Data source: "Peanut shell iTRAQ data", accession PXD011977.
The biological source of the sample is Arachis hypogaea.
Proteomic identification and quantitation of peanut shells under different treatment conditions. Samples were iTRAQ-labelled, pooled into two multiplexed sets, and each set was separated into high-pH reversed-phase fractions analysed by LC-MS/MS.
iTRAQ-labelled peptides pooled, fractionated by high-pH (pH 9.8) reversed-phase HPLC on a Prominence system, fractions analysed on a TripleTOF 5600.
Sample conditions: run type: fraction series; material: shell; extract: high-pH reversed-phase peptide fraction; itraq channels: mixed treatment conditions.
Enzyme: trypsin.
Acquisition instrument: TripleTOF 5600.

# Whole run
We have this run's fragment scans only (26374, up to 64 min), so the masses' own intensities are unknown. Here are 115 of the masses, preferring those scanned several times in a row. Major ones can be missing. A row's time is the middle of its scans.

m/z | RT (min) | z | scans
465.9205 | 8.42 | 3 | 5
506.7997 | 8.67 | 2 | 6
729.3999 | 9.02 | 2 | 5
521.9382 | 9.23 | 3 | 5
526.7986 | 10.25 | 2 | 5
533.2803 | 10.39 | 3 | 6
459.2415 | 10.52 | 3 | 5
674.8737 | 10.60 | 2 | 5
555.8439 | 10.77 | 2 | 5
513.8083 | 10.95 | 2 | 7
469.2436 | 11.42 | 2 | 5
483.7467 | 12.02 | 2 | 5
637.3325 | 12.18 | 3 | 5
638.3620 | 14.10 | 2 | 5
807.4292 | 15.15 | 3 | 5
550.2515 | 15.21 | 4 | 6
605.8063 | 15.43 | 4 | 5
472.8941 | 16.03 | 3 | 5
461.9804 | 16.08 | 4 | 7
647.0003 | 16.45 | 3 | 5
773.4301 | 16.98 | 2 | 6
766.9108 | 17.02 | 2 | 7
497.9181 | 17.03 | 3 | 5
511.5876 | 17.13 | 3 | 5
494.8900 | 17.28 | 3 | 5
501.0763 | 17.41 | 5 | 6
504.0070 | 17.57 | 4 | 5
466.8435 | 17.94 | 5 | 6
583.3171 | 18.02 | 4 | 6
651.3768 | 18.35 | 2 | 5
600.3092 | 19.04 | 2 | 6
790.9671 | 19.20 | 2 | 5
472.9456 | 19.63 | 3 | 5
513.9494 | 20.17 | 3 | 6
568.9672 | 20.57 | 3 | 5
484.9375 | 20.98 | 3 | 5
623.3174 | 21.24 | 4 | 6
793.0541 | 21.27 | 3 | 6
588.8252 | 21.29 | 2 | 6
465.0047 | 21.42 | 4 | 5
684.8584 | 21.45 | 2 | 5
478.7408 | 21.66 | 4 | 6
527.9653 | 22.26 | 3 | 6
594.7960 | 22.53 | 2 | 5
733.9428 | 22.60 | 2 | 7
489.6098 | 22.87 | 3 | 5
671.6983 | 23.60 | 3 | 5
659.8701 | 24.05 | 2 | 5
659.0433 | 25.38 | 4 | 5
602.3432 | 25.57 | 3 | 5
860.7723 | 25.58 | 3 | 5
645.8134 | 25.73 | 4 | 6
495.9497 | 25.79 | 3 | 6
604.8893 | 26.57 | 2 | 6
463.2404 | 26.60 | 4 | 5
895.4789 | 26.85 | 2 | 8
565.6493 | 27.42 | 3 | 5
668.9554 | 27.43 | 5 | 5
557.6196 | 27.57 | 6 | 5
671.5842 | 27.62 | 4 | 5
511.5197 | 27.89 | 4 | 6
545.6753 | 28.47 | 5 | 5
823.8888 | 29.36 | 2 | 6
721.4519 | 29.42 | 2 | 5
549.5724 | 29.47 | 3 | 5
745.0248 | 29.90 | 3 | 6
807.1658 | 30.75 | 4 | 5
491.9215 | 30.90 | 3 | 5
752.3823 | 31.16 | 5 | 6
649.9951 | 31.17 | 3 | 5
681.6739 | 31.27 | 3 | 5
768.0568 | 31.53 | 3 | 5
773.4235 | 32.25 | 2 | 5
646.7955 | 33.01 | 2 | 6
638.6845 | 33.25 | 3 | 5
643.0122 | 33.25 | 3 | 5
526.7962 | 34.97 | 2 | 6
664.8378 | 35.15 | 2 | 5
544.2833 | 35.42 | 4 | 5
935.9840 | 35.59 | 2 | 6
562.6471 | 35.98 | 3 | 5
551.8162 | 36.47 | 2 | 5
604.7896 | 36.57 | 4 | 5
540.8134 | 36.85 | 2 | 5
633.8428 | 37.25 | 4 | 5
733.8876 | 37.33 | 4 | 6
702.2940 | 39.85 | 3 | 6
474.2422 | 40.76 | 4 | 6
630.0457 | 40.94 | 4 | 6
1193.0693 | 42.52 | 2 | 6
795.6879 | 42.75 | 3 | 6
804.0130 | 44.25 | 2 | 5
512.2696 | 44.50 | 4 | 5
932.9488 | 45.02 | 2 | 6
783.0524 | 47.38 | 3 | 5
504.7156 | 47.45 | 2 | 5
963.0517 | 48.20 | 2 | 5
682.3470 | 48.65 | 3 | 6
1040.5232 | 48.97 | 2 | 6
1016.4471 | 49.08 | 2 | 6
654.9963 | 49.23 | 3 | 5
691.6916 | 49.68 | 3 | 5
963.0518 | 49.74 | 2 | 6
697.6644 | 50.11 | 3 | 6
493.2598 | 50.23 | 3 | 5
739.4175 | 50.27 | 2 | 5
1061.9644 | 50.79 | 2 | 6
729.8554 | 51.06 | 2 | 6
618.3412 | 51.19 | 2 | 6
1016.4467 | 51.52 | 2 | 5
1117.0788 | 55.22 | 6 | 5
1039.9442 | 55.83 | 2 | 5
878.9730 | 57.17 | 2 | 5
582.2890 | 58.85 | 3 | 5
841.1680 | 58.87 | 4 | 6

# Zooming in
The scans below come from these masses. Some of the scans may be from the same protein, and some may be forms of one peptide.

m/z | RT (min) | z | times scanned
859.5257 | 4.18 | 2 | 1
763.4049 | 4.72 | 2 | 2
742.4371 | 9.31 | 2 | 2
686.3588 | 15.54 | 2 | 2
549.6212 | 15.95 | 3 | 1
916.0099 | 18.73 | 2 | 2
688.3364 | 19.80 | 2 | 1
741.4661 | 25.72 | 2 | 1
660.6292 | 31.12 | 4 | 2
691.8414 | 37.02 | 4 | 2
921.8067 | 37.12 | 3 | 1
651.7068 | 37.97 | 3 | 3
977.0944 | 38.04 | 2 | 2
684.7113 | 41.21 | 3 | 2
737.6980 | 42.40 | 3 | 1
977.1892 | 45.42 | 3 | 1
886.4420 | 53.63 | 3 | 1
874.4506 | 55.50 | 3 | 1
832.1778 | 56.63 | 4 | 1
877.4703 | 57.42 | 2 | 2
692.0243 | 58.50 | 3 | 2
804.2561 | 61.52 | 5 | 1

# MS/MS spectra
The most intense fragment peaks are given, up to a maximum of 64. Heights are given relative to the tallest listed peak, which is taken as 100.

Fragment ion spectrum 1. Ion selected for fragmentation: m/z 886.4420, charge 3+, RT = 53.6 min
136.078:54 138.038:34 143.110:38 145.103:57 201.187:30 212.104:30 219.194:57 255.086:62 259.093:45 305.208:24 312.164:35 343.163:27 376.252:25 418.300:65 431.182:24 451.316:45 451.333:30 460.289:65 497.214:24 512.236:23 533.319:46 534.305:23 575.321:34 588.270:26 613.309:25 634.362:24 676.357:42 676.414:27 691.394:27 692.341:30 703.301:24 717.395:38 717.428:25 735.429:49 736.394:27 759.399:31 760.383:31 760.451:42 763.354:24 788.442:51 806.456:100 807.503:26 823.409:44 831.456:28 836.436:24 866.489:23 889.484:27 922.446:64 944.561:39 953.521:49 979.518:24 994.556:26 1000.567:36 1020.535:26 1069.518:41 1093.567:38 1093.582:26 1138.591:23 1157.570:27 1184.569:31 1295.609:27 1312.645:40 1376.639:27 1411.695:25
Peak labels: [(460.29, "y4"), (575.32, "y5"), (676.36, "y6"), (823.41, "y7"), (1376.64, "y11"), (418.30, "b1"), (533.32, "b2"), (634.36, "b3"), (735.43, "b4"), (806.46, "b5"), (953.52, "b6"), (759.40, "y7-64"), (1411.70, "y12-64"), (717.40, "b4-18"), (788.44, "b5-18"), (1093.58, "b8-18"), (343.16, "internal VEN"), (136.08, "Imm-Y")]
Possible identities:
#1 [iTRAQ8plex]-IDTTAFGTAVENFYM[Oxidation]TDAITR 0.99

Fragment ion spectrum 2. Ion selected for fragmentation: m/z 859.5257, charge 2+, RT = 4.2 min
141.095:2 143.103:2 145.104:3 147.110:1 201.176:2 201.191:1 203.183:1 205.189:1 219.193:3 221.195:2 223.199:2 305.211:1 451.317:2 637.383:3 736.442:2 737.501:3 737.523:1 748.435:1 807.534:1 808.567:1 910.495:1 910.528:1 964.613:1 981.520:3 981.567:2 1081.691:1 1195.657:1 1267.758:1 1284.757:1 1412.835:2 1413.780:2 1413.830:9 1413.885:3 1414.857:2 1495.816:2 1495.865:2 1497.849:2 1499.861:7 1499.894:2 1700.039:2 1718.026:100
Peak labels: [(451.32, "y1"), (637.38, "y3"), (736.44, "y4"), (910.53, "y6"), (981.57, "y7"), (737.52, "b1"), (808.57, "b2"), (1081.69, "b5"), (1267.76, "b7"), (964.61, "b4-18")]
Possible identities:
#1 [iTRAQ8plex]-K[iTRAQ8plex]ASSVGEK[iTRAQ8plex] 0.90

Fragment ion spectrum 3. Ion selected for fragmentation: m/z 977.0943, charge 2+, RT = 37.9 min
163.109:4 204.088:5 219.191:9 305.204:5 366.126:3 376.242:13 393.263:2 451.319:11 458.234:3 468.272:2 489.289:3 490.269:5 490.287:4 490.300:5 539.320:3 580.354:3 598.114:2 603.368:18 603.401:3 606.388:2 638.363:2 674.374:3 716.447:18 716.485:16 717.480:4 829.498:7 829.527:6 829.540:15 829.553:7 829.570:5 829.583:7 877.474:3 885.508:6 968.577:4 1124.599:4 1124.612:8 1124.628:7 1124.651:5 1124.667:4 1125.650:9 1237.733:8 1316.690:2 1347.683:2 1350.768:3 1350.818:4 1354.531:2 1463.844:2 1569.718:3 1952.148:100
Peak labels: [(451.32, "y1"), (580.35, "y2"), (885.51, "y5"), (1124.63, "y8"), (1237.73, "y9"), (1350.82, "y10"), (490.29, "b2"), (603.37, "b3"), (716.45, "b4"), (829.54, "b5"), (968.58, "parent-17^2")]
Possible identities:
#1 [iTRAQ8plex]-ANIILPAAAFSEK[iTRAQ8plex] 0.99

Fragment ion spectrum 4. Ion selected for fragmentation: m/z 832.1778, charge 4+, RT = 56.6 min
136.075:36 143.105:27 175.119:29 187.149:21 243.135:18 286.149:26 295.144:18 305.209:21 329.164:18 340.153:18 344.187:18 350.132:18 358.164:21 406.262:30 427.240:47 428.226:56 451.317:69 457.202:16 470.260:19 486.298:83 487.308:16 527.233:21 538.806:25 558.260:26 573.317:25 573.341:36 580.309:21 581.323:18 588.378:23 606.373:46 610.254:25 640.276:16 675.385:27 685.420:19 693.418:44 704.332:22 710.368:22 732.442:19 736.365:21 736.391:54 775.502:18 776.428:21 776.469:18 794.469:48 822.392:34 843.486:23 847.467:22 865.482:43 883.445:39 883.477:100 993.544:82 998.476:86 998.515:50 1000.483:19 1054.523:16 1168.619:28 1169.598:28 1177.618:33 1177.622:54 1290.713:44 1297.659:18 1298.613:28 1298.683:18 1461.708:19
Peak labels: [(175.12, "y1"), (486.30, "y4"), (573.34, "y5"), (736.39, "y6"), (883.48, "y7"), (998.48, "y8"), (1168.62, "y10"), (1297.66, "y11"), (406.26, "b1"), (606.37, "b3"), (693.42, "b4"), (794.47, "b5"), (865.48, "b6"), (993.54, "b7"), (822.39, "y14-17^2"), (1000.48, "y17-18^2"), (588.38, "b3-18"), (675.39, "b4-18"), (847.47, "b6-18"), (1177.62, "b9-18"), (1290.71, "b10-18"), (243.14, "internal IE"), (340.15, "internal EID-18"), (358.16, "internal EID"), (136.08, "Imm-Y")]
Possible identities:
#1 [iTRAQ8plex]-TLSSTAQTTIEIDSLYEGIDFYSPITR 0.99

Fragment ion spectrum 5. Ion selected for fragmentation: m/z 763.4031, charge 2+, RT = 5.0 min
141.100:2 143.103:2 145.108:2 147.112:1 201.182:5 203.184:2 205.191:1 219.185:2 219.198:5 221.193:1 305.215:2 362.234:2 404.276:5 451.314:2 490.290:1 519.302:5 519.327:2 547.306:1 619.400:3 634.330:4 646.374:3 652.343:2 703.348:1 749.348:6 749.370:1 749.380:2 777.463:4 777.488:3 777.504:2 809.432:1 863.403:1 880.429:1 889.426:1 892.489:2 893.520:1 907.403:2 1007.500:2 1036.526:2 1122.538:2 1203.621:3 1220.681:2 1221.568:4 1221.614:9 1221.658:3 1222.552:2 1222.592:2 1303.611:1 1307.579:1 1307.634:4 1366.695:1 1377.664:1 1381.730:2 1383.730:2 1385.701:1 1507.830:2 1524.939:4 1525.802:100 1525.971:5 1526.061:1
Peak labels: [(880.43, "y7"), (1036.53, "y9"), (362.23, "b1"), (490.29, "b2"), (547.31, "b3"), (646.37, "b4"), (809.43, "b5"), (863.40, "y7-17"), (519.33, "a3"), (1525.80, "parent")]
Possible identities:
#1 [iTRAQ8plex]-GQGVYNSNQVR 0.90

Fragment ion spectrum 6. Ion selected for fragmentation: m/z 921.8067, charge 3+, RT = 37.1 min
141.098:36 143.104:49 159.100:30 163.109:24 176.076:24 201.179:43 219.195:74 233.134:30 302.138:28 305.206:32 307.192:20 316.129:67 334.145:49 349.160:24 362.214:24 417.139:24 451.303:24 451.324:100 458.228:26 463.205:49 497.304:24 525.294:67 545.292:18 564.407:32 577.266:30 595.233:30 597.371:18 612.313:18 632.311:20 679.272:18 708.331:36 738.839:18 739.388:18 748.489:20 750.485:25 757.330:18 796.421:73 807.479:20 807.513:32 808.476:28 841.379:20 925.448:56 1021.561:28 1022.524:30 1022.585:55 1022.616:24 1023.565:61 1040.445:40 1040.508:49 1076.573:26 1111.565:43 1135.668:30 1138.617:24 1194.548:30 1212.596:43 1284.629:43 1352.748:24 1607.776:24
Peak labels: [(451.32, "y1"), (564.41, "y2"), (750.49, "y3"), (807.51, "y4"), (1023.57, "y6"), (1138.62, "y7"), (1352.75, "y9"), (525.29, "b2"), (796.42, "b5"), (925.45, "b6"), (1040.51, "b7"), (1212.60, "b9"), (1111.57, "y18-17^2"), (1194.55, "b9-18"), (1607.78, "b13-18"), (497.30, "a2"), (458.23, "internal QTLD")]
Possible identities:
#1 [iTRAQ8plex]-GYVGDEDATAQTLDSEGWLK[iTRAQ8plex] 0.99

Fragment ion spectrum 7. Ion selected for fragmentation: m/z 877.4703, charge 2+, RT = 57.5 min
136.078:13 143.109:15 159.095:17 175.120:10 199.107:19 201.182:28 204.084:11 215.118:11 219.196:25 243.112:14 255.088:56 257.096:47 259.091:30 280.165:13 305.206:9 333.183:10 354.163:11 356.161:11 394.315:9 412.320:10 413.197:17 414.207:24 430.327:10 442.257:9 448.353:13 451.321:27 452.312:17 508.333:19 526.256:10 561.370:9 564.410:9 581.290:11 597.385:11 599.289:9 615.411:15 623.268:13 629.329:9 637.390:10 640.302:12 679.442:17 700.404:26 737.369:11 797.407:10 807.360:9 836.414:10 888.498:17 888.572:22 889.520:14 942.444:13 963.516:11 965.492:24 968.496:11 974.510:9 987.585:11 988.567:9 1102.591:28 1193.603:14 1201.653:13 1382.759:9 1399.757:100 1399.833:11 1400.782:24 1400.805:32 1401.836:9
Peak labels: none made
Possible identities: no confident match

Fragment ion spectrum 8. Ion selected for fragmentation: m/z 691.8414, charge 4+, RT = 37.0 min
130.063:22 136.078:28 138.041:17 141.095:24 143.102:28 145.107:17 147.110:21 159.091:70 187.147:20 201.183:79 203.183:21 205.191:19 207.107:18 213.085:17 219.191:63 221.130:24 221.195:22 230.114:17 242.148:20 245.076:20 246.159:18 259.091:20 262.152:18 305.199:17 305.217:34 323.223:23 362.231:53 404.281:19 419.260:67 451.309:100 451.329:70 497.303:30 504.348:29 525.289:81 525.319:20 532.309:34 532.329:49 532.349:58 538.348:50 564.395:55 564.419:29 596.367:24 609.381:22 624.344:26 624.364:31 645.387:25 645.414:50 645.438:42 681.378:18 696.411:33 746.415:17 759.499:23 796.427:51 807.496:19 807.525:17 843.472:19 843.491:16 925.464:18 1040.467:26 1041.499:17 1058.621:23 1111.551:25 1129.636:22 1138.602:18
Peak labels: [(451.31, "y1"), (564.40, "y2"), (807.50, "y4"), (1138.60, "y7"), (362.23, "b1"), (525.29, "b2"), (624.36, "b3"), (681.38, "b4"), (796.43, "b5"), (925.46, "b6"), (1040.47, "b7"), (1111.55, "y18-17^2"), (497.30, "a2"), (596.37, "a3"), (136.08, "Imm-Y"), (159.09, "Imm-W")]
Possible identities:
#1 [iTRAQ8plex]-GYVGDEDATAQTLDSEGWLK[iTRAQ8plex] as its M+1 isotope 0.80
#2 [iTRAQ8plex]-GYVGDEDATAQ[Deamidated]TLDSEGWLK[iTRAQ8plex] 0.15
Either deamidation, or the instrument picked a heavier isotope.

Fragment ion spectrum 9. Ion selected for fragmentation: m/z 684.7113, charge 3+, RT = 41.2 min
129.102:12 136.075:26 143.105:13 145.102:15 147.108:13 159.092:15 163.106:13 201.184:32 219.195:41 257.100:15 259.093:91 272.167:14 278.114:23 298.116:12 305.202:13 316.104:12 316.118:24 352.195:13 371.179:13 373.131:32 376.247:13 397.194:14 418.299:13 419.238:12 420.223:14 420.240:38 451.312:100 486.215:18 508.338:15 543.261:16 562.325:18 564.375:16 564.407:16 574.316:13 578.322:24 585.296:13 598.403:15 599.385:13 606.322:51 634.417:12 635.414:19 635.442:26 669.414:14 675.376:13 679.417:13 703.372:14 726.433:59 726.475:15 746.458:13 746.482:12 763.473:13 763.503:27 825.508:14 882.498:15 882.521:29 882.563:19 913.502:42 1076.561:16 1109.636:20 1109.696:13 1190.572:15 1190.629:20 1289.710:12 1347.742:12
Peak labels: [(451.31, "y1"), (564.41, "y2"), (635.44, "y3"), (763.50, "y4"), (420.24, "b1"), (606.32, "b2"), (703.37, "b3"), (913.50, "b5"), (1076.56, "b6"), (1190.63, "b7"), (746.48, "y4-17"), (578.32, "a2"), (675.38, "a3"), (136.08, "Imm-Y"), (159.09, "Imm-W")]
Possible identities:
#1 [iTRAQ8plex]-DWPPLYNVQALK[iTRAQ8plex] 0.99

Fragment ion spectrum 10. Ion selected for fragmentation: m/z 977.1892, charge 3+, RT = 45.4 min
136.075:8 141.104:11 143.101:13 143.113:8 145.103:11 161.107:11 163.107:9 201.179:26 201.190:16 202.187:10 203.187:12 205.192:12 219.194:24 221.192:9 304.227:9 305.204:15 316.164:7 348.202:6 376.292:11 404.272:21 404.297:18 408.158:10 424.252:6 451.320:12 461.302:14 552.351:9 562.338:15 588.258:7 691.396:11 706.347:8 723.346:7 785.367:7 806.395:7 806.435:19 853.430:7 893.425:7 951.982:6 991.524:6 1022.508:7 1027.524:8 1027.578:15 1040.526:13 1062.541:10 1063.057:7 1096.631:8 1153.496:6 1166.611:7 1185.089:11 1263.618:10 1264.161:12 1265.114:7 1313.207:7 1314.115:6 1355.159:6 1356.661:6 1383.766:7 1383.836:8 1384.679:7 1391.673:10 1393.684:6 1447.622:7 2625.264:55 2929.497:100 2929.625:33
Peak labels: [(451.32, "y1"), (1027.58, "y7"), (1383.77, "y10"), (1062.54, "y16^2"), (1263.62, "y20^2"), (461.30, "b2"), (691.40, "b4"), (806.44, "b5"), (1040.53, "b7"), (951.98, "b14^2"), (1022.51, "b7-18"), (376.29, "a1"), (136.08, "Imm-Y")]
Possible identities:
#1 [iTRAQ8plex]-VGTEDSFFEMVSLRPGGTYTK[iTRAQ8plex] 0.90

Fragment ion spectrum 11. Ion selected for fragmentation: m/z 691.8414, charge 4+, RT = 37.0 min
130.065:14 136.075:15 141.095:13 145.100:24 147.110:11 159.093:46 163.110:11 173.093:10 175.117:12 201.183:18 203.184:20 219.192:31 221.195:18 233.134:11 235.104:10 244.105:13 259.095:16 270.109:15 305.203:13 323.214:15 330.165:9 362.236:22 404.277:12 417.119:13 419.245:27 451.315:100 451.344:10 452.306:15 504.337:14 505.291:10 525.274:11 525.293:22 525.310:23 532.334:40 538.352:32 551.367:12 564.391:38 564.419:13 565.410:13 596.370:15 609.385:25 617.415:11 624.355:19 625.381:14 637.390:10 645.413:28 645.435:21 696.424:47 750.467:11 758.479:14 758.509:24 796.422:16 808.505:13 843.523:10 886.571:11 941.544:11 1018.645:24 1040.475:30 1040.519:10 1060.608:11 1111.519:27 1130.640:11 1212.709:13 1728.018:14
Peak labels: [(451.32, "y1"), (564.39, "y2"), (750.47, "y3"), (362.24, "b1"), (525.29, "b2"), (624.36, "b3"), (796.42, "b5"), (1040.48, "b7"), (1111.52, "b8"), (596.37, "a3"), (330.17, "internal TLD"), (417.12, "internal GDED"), (136.08, "Imm-Y"), (159.09, "Imm-W")]
Possible identities:
#1 [iTRAQ8plex]-GYVGDEDATAQTLDSEGWLK[iTRAQ8plex] as its M+1 isotope 0.75
#2 [iTRAQ8plex]-GYVGDEDATAQ[Deamidated]TLDSEGWLK[iTRAQ8plex] 0.15
Either deamidation, or the instrument picked a heavier isotope.

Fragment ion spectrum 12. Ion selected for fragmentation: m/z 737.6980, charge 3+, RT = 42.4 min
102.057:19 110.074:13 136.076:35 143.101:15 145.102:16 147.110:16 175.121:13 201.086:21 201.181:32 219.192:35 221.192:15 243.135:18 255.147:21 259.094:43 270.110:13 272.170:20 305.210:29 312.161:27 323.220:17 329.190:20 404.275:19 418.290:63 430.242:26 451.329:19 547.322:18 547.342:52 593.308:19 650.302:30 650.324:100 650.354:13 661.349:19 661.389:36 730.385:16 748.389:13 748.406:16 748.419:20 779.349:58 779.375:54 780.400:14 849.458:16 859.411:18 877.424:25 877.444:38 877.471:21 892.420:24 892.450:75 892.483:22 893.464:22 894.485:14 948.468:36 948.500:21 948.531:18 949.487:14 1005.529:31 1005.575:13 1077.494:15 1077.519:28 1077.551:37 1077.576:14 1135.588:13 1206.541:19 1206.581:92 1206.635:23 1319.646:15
Peak labels: [(175.12, "y1"), (272.17, "y2"), (329.19, "y3"), (430.24, "y4"), (593.31, "y5"), (650.32, "y6"), (779.38, "y7"), (892.45, "y8"), (1005.53, "y9"), (418.29, "b1"), (547.34, "b2"), (661.39, "b3"), (748.42, "b4"), (877.44, "b5"), (948.50, "b6"), (1077.55, "b7"), (1206.58, "b8"), (1319.65, "b9"), (255.15, "y2-17"), (312.16, "y3-17"), (849.46, "a5"), (201.09, "internal EA"), (243.14, "internal EI"), (259.09, "internal EE"), (136.08, "Imm-Y")]
Possible identities:
#1 [iTRAQ8plex]-LENSEAEEILEGYTGPR 0.99

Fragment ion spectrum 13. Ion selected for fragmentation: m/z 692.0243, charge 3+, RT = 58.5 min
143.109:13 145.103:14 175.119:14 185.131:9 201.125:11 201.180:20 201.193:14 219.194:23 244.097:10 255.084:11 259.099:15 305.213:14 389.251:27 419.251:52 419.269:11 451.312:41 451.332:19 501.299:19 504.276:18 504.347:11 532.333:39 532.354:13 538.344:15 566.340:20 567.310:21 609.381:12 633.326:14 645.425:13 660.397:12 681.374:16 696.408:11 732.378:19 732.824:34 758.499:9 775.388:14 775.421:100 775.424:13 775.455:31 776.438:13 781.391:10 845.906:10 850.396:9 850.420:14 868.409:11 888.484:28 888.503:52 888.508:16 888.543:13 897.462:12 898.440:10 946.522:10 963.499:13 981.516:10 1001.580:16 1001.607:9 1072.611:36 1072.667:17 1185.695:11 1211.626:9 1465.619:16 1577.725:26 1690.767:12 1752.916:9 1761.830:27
Peak labels: [(175.12, "y1"), (389.25, "y3"), (504.28, "y4"), (633.33, "y5"), (732.38, "y6"), (946.52, "y8"), (567.31, "b2"), (781.39, "b4"), (981.52, "b6"), (850.42, "b5-18"), (963.50, "b6-18"), (1211.63, "b8-18"), (305.21, "cleaved tag")]
Possible identities:
#1 [iTRAQ8plex]-FDVDSLFTLVEN[Deamidated]TLR 0.99

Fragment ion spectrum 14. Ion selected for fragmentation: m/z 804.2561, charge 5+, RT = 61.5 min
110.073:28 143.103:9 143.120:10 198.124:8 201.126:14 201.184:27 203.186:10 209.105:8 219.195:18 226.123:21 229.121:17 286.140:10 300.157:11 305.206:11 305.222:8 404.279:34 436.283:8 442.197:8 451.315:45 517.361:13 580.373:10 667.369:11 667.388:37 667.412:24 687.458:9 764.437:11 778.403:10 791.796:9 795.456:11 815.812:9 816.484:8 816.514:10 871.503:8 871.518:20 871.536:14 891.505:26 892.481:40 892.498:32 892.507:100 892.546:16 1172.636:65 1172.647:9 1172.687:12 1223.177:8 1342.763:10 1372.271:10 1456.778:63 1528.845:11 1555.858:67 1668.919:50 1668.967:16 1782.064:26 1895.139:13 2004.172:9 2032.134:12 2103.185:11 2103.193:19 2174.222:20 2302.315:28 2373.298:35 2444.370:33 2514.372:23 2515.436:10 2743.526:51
Peak labels: [(451.32, "y1"), (667.39, "y3"), (795.46, "y4"), (892.51, "y5"), (404.28, "b1"), (871.54, "b5"), (1172.64, "b7"), (1342.76, "b9"), (1456.78, "b10"), (1555.86, "b11"), (1668.92, "b12"), (891.51, "b13^2"), (1895.14, "b14"), (2032.13, "b15"), (2103.19, "b16"), (2174.22, "b17"), (2302.32, "b18"), (2373.30, "b19"), (791.80, "b19^3"), (2444.37, "b20"), (2515.44, "b21"), (2743.53, "b23"), (1372.27, "b23^2"), (2004.17, "a15"), (209.11, "internal HA"), (286.14, "internal N[Deamidated]GL"), (300.16, "internal ALD"), (442.20, "internal PQSE"), (110.07, "Imm-H")]
Possible identities:
#1 [iTRAQ8plex]-VVRPDWN[Deamidated]GLNVLLLHAAQAAALDLGLVPQSEK[iTRAQ8plex] 0.98

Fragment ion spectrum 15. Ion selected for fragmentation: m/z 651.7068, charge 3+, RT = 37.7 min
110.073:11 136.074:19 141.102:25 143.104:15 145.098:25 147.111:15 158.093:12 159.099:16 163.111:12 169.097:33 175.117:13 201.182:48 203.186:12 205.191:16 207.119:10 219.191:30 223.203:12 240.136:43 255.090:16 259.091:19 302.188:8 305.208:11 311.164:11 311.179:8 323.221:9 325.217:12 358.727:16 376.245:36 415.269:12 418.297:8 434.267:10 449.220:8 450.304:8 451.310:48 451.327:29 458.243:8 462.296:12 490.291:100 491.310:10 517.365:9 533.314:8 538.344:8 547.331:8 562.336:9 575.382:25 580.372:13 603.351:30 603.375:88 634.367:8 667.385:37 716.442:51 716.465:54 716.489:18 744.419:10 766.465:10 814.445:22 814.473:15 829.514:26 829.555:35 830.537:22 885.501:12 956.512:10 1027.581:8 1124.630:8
Same neutral mass as scan 3, in a different charge state and at about the same time. Recurring here: scan 3's b2, b3, b5, y1, y5 and y8.
Peak labels: [(451.31, "y1"), (580.37, "y2"), (667.39, "y3"), (814.47, "y4"), (885.50, "y5"), (1027.58, "y7"), (1124.63, "y8"), (376.25, "b1"), (490.29, "b2"), (603.38, "b3"), (716.47, "b4"), (829.56, "b5"), (462.30, "a2"), (575.38, "a3"), (240.14, "internal PAA"), (458.24, "internal PAAAF")]
Possible identities:
#1 [iTRAQ8plex]-ANIILPAAAFSEK[iTRAQ8plex] 0.99

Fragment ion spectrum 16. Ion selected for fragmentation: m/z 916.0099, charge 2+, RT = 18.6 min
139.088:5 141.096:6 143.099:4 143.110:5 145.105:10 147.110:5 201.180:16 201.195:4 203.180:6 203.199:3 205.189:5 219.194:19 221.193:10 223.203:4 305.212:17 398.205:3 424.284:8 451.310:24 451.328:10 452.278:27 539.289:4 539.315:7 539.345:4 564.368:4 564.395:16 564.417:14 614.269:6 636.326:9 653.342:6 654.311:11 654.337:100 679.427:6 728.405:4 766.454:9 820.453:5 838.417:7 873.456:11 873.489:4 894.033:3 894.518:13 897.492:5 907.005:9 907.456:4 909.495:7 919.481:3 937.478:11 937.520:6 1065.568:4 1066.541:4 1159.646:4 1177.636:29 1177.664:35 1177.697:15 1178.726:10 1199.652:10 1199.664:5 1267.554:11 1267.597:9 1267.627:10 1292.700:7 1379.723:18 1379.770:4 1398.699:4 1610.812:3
Peak labels: [(451.31, "y1"), (564.40, "y2"), (679.43, "y3"), (766.45, "y4"), (894.52, "y5"), (1177.66, "y8"), (1292.70, "y9"), (1379.72, "y10"), (452.28, "b1"), (539.32, "b2"), (654.34, "b3"), (838.42, "b5"), (937.48, "b6"), (1065.57, "b7"), (1267.60, "b9"), (1159.65, "y8-18"), (636.33, "b3-18"), (919.48, "b6-18"), (424.28, "a1"), (909.50, "a6"), (907.01, "parent-18^2"), (614.27, "internal PSVQSD"), (305.21, "cleaved tag")]
Possible identities:
#1 [iTRAQ8plex]-FSDPSVQSDIK[iTRAQ8plex] 0.99

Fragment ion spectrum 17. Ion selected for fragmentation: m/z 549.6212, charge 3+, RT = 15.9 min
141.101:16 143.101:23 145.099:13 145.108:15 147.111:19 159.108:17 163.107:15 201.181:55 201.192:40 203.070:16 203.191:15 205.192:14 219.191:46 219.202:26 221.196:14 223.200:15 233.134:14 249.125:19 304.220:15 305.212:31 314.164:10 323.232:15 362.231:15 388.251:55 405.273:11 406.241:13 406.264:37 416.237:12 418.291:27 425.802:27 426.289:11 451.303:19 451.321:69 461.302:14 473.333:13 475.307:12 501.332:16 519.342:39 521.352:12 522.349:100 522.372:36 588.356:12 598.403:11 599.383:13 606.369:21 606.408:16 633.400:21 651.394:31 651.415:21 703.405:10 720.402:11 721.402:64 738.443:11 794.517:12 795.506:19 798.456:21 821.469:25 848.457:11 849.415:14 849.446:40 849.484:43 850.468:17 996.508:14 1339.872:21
Peak labels: [(451.32, "y1"), (522.35, "y2"), (651.39, "y3"), (418.29, "b1"), (849.45, "b4"), (996.51, "b5"), (305.21, "cleaved tag")]
Possible identities:
#1 [iTRAQ8plex]-LC[Carbamidomethyl]DRM[Oxidation]EAK[iTRAQ8plex] 0.60

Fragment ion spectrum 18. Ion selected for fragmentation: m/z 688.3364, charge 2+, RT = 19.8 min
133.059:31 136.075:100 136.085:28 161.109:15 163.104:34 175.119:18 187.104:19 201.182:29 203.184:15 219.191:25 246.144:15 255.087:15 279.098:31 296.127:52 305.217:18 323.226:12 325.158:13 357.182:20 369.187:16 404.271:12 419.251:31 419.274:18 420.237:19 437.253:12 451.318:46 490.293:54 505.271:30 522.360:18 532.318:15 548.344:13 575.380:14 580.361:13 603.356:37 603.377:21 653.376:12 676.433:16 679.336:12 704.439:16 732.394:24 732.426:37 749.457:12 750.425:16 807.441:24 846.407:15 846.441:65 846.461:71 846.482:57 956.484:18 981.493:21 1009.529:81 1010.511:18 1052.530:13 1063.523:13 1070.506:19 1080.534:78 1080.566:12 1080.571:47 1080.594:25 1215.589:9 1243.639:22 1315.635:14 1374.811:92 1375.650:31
Peak labels: [(133.06, "y1"), (296.13, "y2"), (419.25, "b1"), (490.29, "b2"), (603.38, "b3"), (732.43, "b4"), (846.46, "b5"), (1009.53, "b6"), (1080.57, "b7"), (1243.64, "b8"), (279.10, "y2-17"), (1063.52, "b7-17"), (575.38, "a3"), (679.34, "parent-18^2"), (136.08, "Imm-Y")]
Possible identities:
#1 [iTRAQ8plex]-NALENYAYN 0.99

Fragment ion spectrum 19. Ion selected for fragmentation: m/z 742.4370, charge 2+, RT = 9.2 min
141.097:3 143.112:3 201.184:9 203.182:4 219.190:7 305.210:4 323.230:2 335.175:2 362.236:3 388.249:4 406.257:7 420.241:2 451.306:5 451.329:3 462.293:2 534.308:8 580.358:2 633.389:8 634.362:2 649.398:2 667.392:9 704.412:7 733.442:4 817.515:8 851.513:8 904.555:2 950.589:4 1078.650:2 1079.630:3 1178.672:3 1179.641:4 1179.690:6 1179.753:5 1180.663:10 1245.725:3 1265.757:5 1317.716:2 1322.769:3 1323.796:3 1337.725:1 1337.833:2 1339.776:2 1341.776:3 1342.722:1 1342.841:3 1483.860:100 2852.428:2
Peak labels: [(580.36, "y2"), (667.39, "y3"), (851.51, "y5"), (950.59, "y6"), (1078.65, "y8"), (406.26, "b1"), (633.39, "b4"), (704.41, "b5"), (817.52, "b6"), (904.56, "b7"), (733.44, "parent-18^2")]
Possible identities:
#1 [iTRAQ8plex]-TGAVAISEK[iTRAQ8plex] 0.99

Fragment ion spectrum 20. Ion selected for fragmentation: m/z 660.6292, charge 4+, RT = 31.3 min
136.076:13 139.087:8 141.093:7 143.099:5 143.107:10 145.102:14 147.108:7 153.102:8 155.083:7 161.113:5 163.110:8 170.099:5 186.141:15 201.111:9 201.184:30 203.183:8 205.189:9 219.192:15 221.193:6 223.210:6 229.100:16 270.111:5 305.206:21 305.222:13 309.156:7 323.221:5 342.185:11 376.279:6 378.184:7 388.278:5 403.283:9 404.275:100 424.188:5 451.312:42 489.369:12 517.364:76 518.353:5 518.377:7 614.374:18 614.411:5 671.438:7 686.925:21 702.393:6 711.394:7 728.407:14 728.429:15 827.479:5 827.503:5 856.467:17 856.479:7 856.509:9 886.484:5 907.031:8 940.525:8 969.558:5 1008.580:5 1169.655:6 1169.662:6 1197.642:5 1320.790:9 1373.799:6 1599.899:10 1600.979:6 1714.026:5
Peak labels: [(451.31, "y1"), (614.37, "y2"), (728.43, "y3"), (827.50, "y4"), (404.28, "b1"), (517.36, "b2"), (614.41, "b3"), (671.44, "b4"), (940.53, "b7"), (686.93, "b8^2"), (1714.03, "b11"), (907.03, "b12^2"), (711.39, "y3-17"), (376.28, "a1"), (489.37, "a2"), (229.10, "internal PM"), (309.16, "internal PGPG"), (342.19, "internal PMI"), (856.48, "internal PGPGDK[iTRAQ8plex]"), (136.08, "Imm-Y")]
Possible identities:
#1 [iTRAQ8plex]-VIPGPGDK[iTRAQ8plex]PMIVVNYK[iTRAQ8plex] 0.99

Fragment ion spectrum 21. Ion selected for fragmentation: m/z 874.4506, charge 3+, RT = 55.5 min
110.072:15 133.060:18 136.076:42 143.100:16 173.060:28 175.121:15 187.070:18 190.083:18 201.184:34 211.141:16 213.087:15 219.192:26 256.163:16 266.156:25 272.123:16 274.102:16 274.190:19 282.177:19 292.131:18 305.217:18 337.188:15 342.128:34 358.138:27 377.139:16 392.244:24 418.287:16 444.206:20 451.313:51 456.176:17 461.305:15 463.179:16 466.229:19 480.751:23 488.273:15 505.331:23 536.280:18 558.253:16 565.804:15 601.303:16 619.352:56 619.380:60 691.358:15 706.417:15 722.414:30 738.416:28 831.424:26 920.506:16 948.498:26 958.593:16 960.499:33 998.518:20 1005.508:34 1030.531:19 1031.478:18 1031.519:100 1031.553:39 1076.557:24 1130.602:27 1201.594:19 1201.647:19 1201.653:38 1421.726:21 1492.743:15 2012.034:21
Peak labels: [(133.06, "y1"), (190.08, "y2"), (463.18, "y5"), (831.42, "y9"), (392.24, "b1"), (505.33, "b2"), (619.38, "b3"), (960.50, "b6"), (1031.52, "b7"), (1130.60, "b8"), (1201.65, "b9"), (1421.73, "b11"), (1492.74, "b12"), (358.14, "y4-18"), (558.25, "y6-18"), (292.13, "internal AYG"), (342.13, "internal PDE"), (456.18, "internal NPDE"), (136.08, "Imm-Y")]
Possible identities:
#1 [iTRAQ8plex]-SINPDEAVAYGAAVQAAILSGEGN 0.99

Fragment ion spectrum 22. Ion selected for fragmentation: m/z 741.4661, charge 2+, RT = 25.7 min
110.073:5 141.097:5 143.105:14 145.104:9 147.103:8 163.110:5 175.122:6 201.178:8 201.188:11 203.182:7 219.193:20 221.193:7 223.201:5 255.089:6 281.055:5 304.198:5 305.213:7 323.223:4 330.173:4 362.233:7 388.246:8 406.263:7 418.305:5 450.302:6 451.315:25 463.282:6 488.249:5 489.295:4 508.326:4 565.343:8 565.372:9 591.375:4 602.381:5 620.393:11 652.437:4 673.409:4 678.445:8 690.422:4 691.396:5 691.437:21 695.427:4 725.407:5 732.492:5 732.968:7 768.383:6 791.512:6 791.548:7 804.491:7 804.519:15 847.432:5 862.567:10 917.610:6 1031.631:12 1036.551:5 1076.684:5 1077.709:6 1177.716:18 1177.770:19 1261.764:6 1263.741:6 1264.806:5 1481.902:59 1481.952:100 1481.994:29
Peak labels: [(451.32, "y1"), (678.45, "y3"), (862.57, "y5"), (1076.68, "y7"), (406.26, "b1"), (620.39, "b3"), (691.44, "b4"), (804.52, "b5"), (917.61, "b6"), (1031.63, "b7"), (489.30, "b2-18"), (602.38, "b3-18"), (673.41, "b4-18"), (732.97, "parent-17^2"), (1481.95, "parent"), (305.21, "cleaved tag")]
Possible identities:
#1 [iTRAQ8plex]-TTLAILNK[iTRAQ8plex] 0.95

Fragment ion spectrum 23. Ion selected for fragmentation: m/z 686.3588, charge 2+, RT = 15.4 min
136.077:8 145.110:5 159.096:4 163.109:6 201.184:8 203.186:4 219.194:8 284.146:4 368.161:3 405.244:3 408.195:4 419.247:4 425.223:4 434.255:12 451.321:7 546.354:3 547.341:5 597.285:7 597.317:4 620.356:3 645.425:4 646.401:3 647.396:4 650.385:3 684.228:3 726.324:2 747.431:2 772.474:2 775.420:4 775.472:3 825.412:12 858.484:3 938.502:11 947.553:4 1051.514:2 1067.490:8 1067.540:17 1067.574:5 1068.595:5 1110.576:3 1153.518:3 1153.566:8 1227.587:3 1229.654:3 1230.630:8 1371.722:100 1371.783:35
Peak labels: [(825.41, "y7"), (938.50, "y8"), (434.26, "b1"), (547.34, "b2"), (646.40, "b3"), (947.55, "b6"), (1110.58, "b7"), (408.20, "y3-17"), (858.48, "b5-18"), (136.08, "Imm-Y")]
Possible identities:
#1 [iTRAQ8plex]-ELVETAYSR 0.98

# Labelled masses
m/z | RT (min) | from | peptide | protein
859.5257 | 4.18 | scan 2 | [iTRAQ8plex]-K[iTRAQ8plex]ASSVGEK[iTRAQ8plex] | a variant or close relative of Heat shock cognate 70 kDa protein (A0A444YMG7)
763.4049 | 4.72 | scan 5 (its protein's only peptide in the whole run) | [iTRAQ8plex]-GQGVYNSNQVR | Citrate synthase (A0A445C3L9) (rests on one peptide)
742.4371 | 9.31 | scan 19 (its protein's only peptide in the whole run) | [iTRAQ8plex]-TGAVAISEK[iTRAQ8plex] | Adenylyl cyclase-associated protein (A0A445CE54) (rests on one peptide)
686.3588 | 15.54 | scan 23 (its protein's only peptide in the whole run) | [iTRAQ8plex]-ELVETAYSR | Uncharacterized protein (A0A444YG83) (rests on one peptide)
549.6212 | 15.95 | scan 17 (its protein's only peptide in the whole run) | [iTRAQ8plex]-LC[Carbamidomethyl]DRM[Oxidation]EAK[iTRAQ8plex] (uncertain) | Uncharacterized protein (A0A444ZBV5), if the peptide is right (rests on one peptide)
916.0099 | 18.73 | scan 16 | [iTRAQ8plex]-FSDPSVQSDIK[iTRAQ8plex] | Heat shock cognate 70 kDa protein (A0A444YMG7)
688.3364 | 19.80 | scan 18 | [iTRAQ8plex]-NALENYAYN | Heat shock cognate 70 kDa protein (A0A444YMG7)
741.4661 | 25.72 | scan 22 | [iTRAQ8plex]-TTLAILNK[iTRAQ8plex] | Protein SIEVE ELEMENT OCCLUSION B (A0A445BHW9)
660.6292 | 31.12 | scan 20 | [iTRAQ8plex]-VIPGPGDK[iTRAQ8plex]PMIVVNYK[iTRAQ8plex] | a variant or close relative of Heat shock cognate 70 kDa protein (A0A444YMG7)
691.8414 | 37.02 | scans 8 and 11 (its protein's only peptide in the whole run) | [iTRAQ8plex]-GYVGDEDATAQTLDSEGWLK[iTRAQ8plex] as its M+1 isotope (uncertain) | 4-coumarate--CoA ligase-like (A0A445C247) (rests on one peptide)
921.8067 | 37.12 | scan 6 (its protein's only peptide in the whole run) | [iTRAQ8plex]-GYVGDEDATAQTLDSEGWLK[iTRAQ8plex] | 4-coumarate--CoA ligase-like (A0A445C247) (rests on one peptide)
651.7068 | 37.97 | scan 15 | [iTRAQ8plex]-ANIILPAAAFSEK[iTRAQ8plex] | NADH dehydrogenase [ubiquinone] iron-sulfur protein 1, mitochondrial (A0A445DQB8)
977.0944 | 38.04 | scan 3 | [iTRAQ8plex]-ANIILPAAAFSEK[iTRAQ8plex] | NADH dehydrogenase [ubiquinone] iron-sulfur protein 1, mitochondrial (A0A445DQB8)
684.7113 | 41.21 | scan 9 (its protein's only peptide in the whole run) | [iTRAQ8plex]-DWPPLYNVQALK[iTRAQ8plex] | AB hydrolase-1 domain-containing protein (A0A444ZMU5) (rests on one peptide)
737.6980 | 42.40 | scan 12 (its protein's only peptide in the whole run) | [iTRAQ8plex]-LENSEAEEILEGYTGPR | AAA+ ATPase domain-containing protein (A0A444ZZQ0) (rests on one peptide)
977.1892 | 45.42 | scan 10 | [iTRAQ8plex]-VGTEDSFFEMVSLRPGGTYTK[iTRAQ8plex] | Uncharacterized protein (A0A444Y8H9)
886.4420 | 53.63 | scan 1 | [iTRAQ8plex]-IDTTAFGTAVENFYM[Oxidation]TDAITR | NADH dehydrogenase [ubiquinone] iron-sulfur protein 1, mitochondrial (A0A445DQB8)
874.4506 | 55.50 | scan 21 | [iTRAQ8plex]-SINPDEAVAYGAAVQAAILSGEGN | Heat shock cognate 70 kDa protein (A0A444YMG7)
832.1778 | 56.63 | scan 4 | [iTRAQ8plex]-TLSSTAQTTIEIDSLYEGIDFYSPITR | Heat shock cognate 70 kDa protein (A0A444YMG7)
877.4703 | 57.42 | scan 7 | unknown | -
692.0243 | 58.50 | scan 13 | [iTRAQ8plex]-FDVDSLFTLVEN[Deamidated]TLR | Protein SIEVE ELEMENT OCCLUSION B (A0A445BHW9)
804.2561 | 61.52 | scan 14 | [iTRAQ8plex]-VVRPDWN[Deamidated]GLNVLLLHAAQAAALDLGLVPQSEK[iTRAQ8plex] | NADH dehydrogenase [ubiquinone] iron-sulfur protein 1, mitochondrial (A0A445DQB8)

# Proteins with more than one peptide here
- Scans 1, 3, 14 and 15: 3 peptides of NADH dehydrogenase [ubiquinone] iron-sulfur protein 1, mitochondrial (Ahy_A03g011295, A0A445DQB8). These scans cover residues 540-571, 612-624 and 708-728 of its 742 residues.
- Scans 2, 4, 16, 18, 20 and 21: 6 peptides of Heat shock cognate 70 kDa protein (Ahy_B06g081994, A0A444YMG7) or of its close relatives.
- Scans 13 and 22: 2 peptides of Protein SIEVE ELEMENT OCCLUSION B (Ahy_A09g043248, A0A445BHW9). These scans cover residues 43-57 and 113-120 of its 671 residues.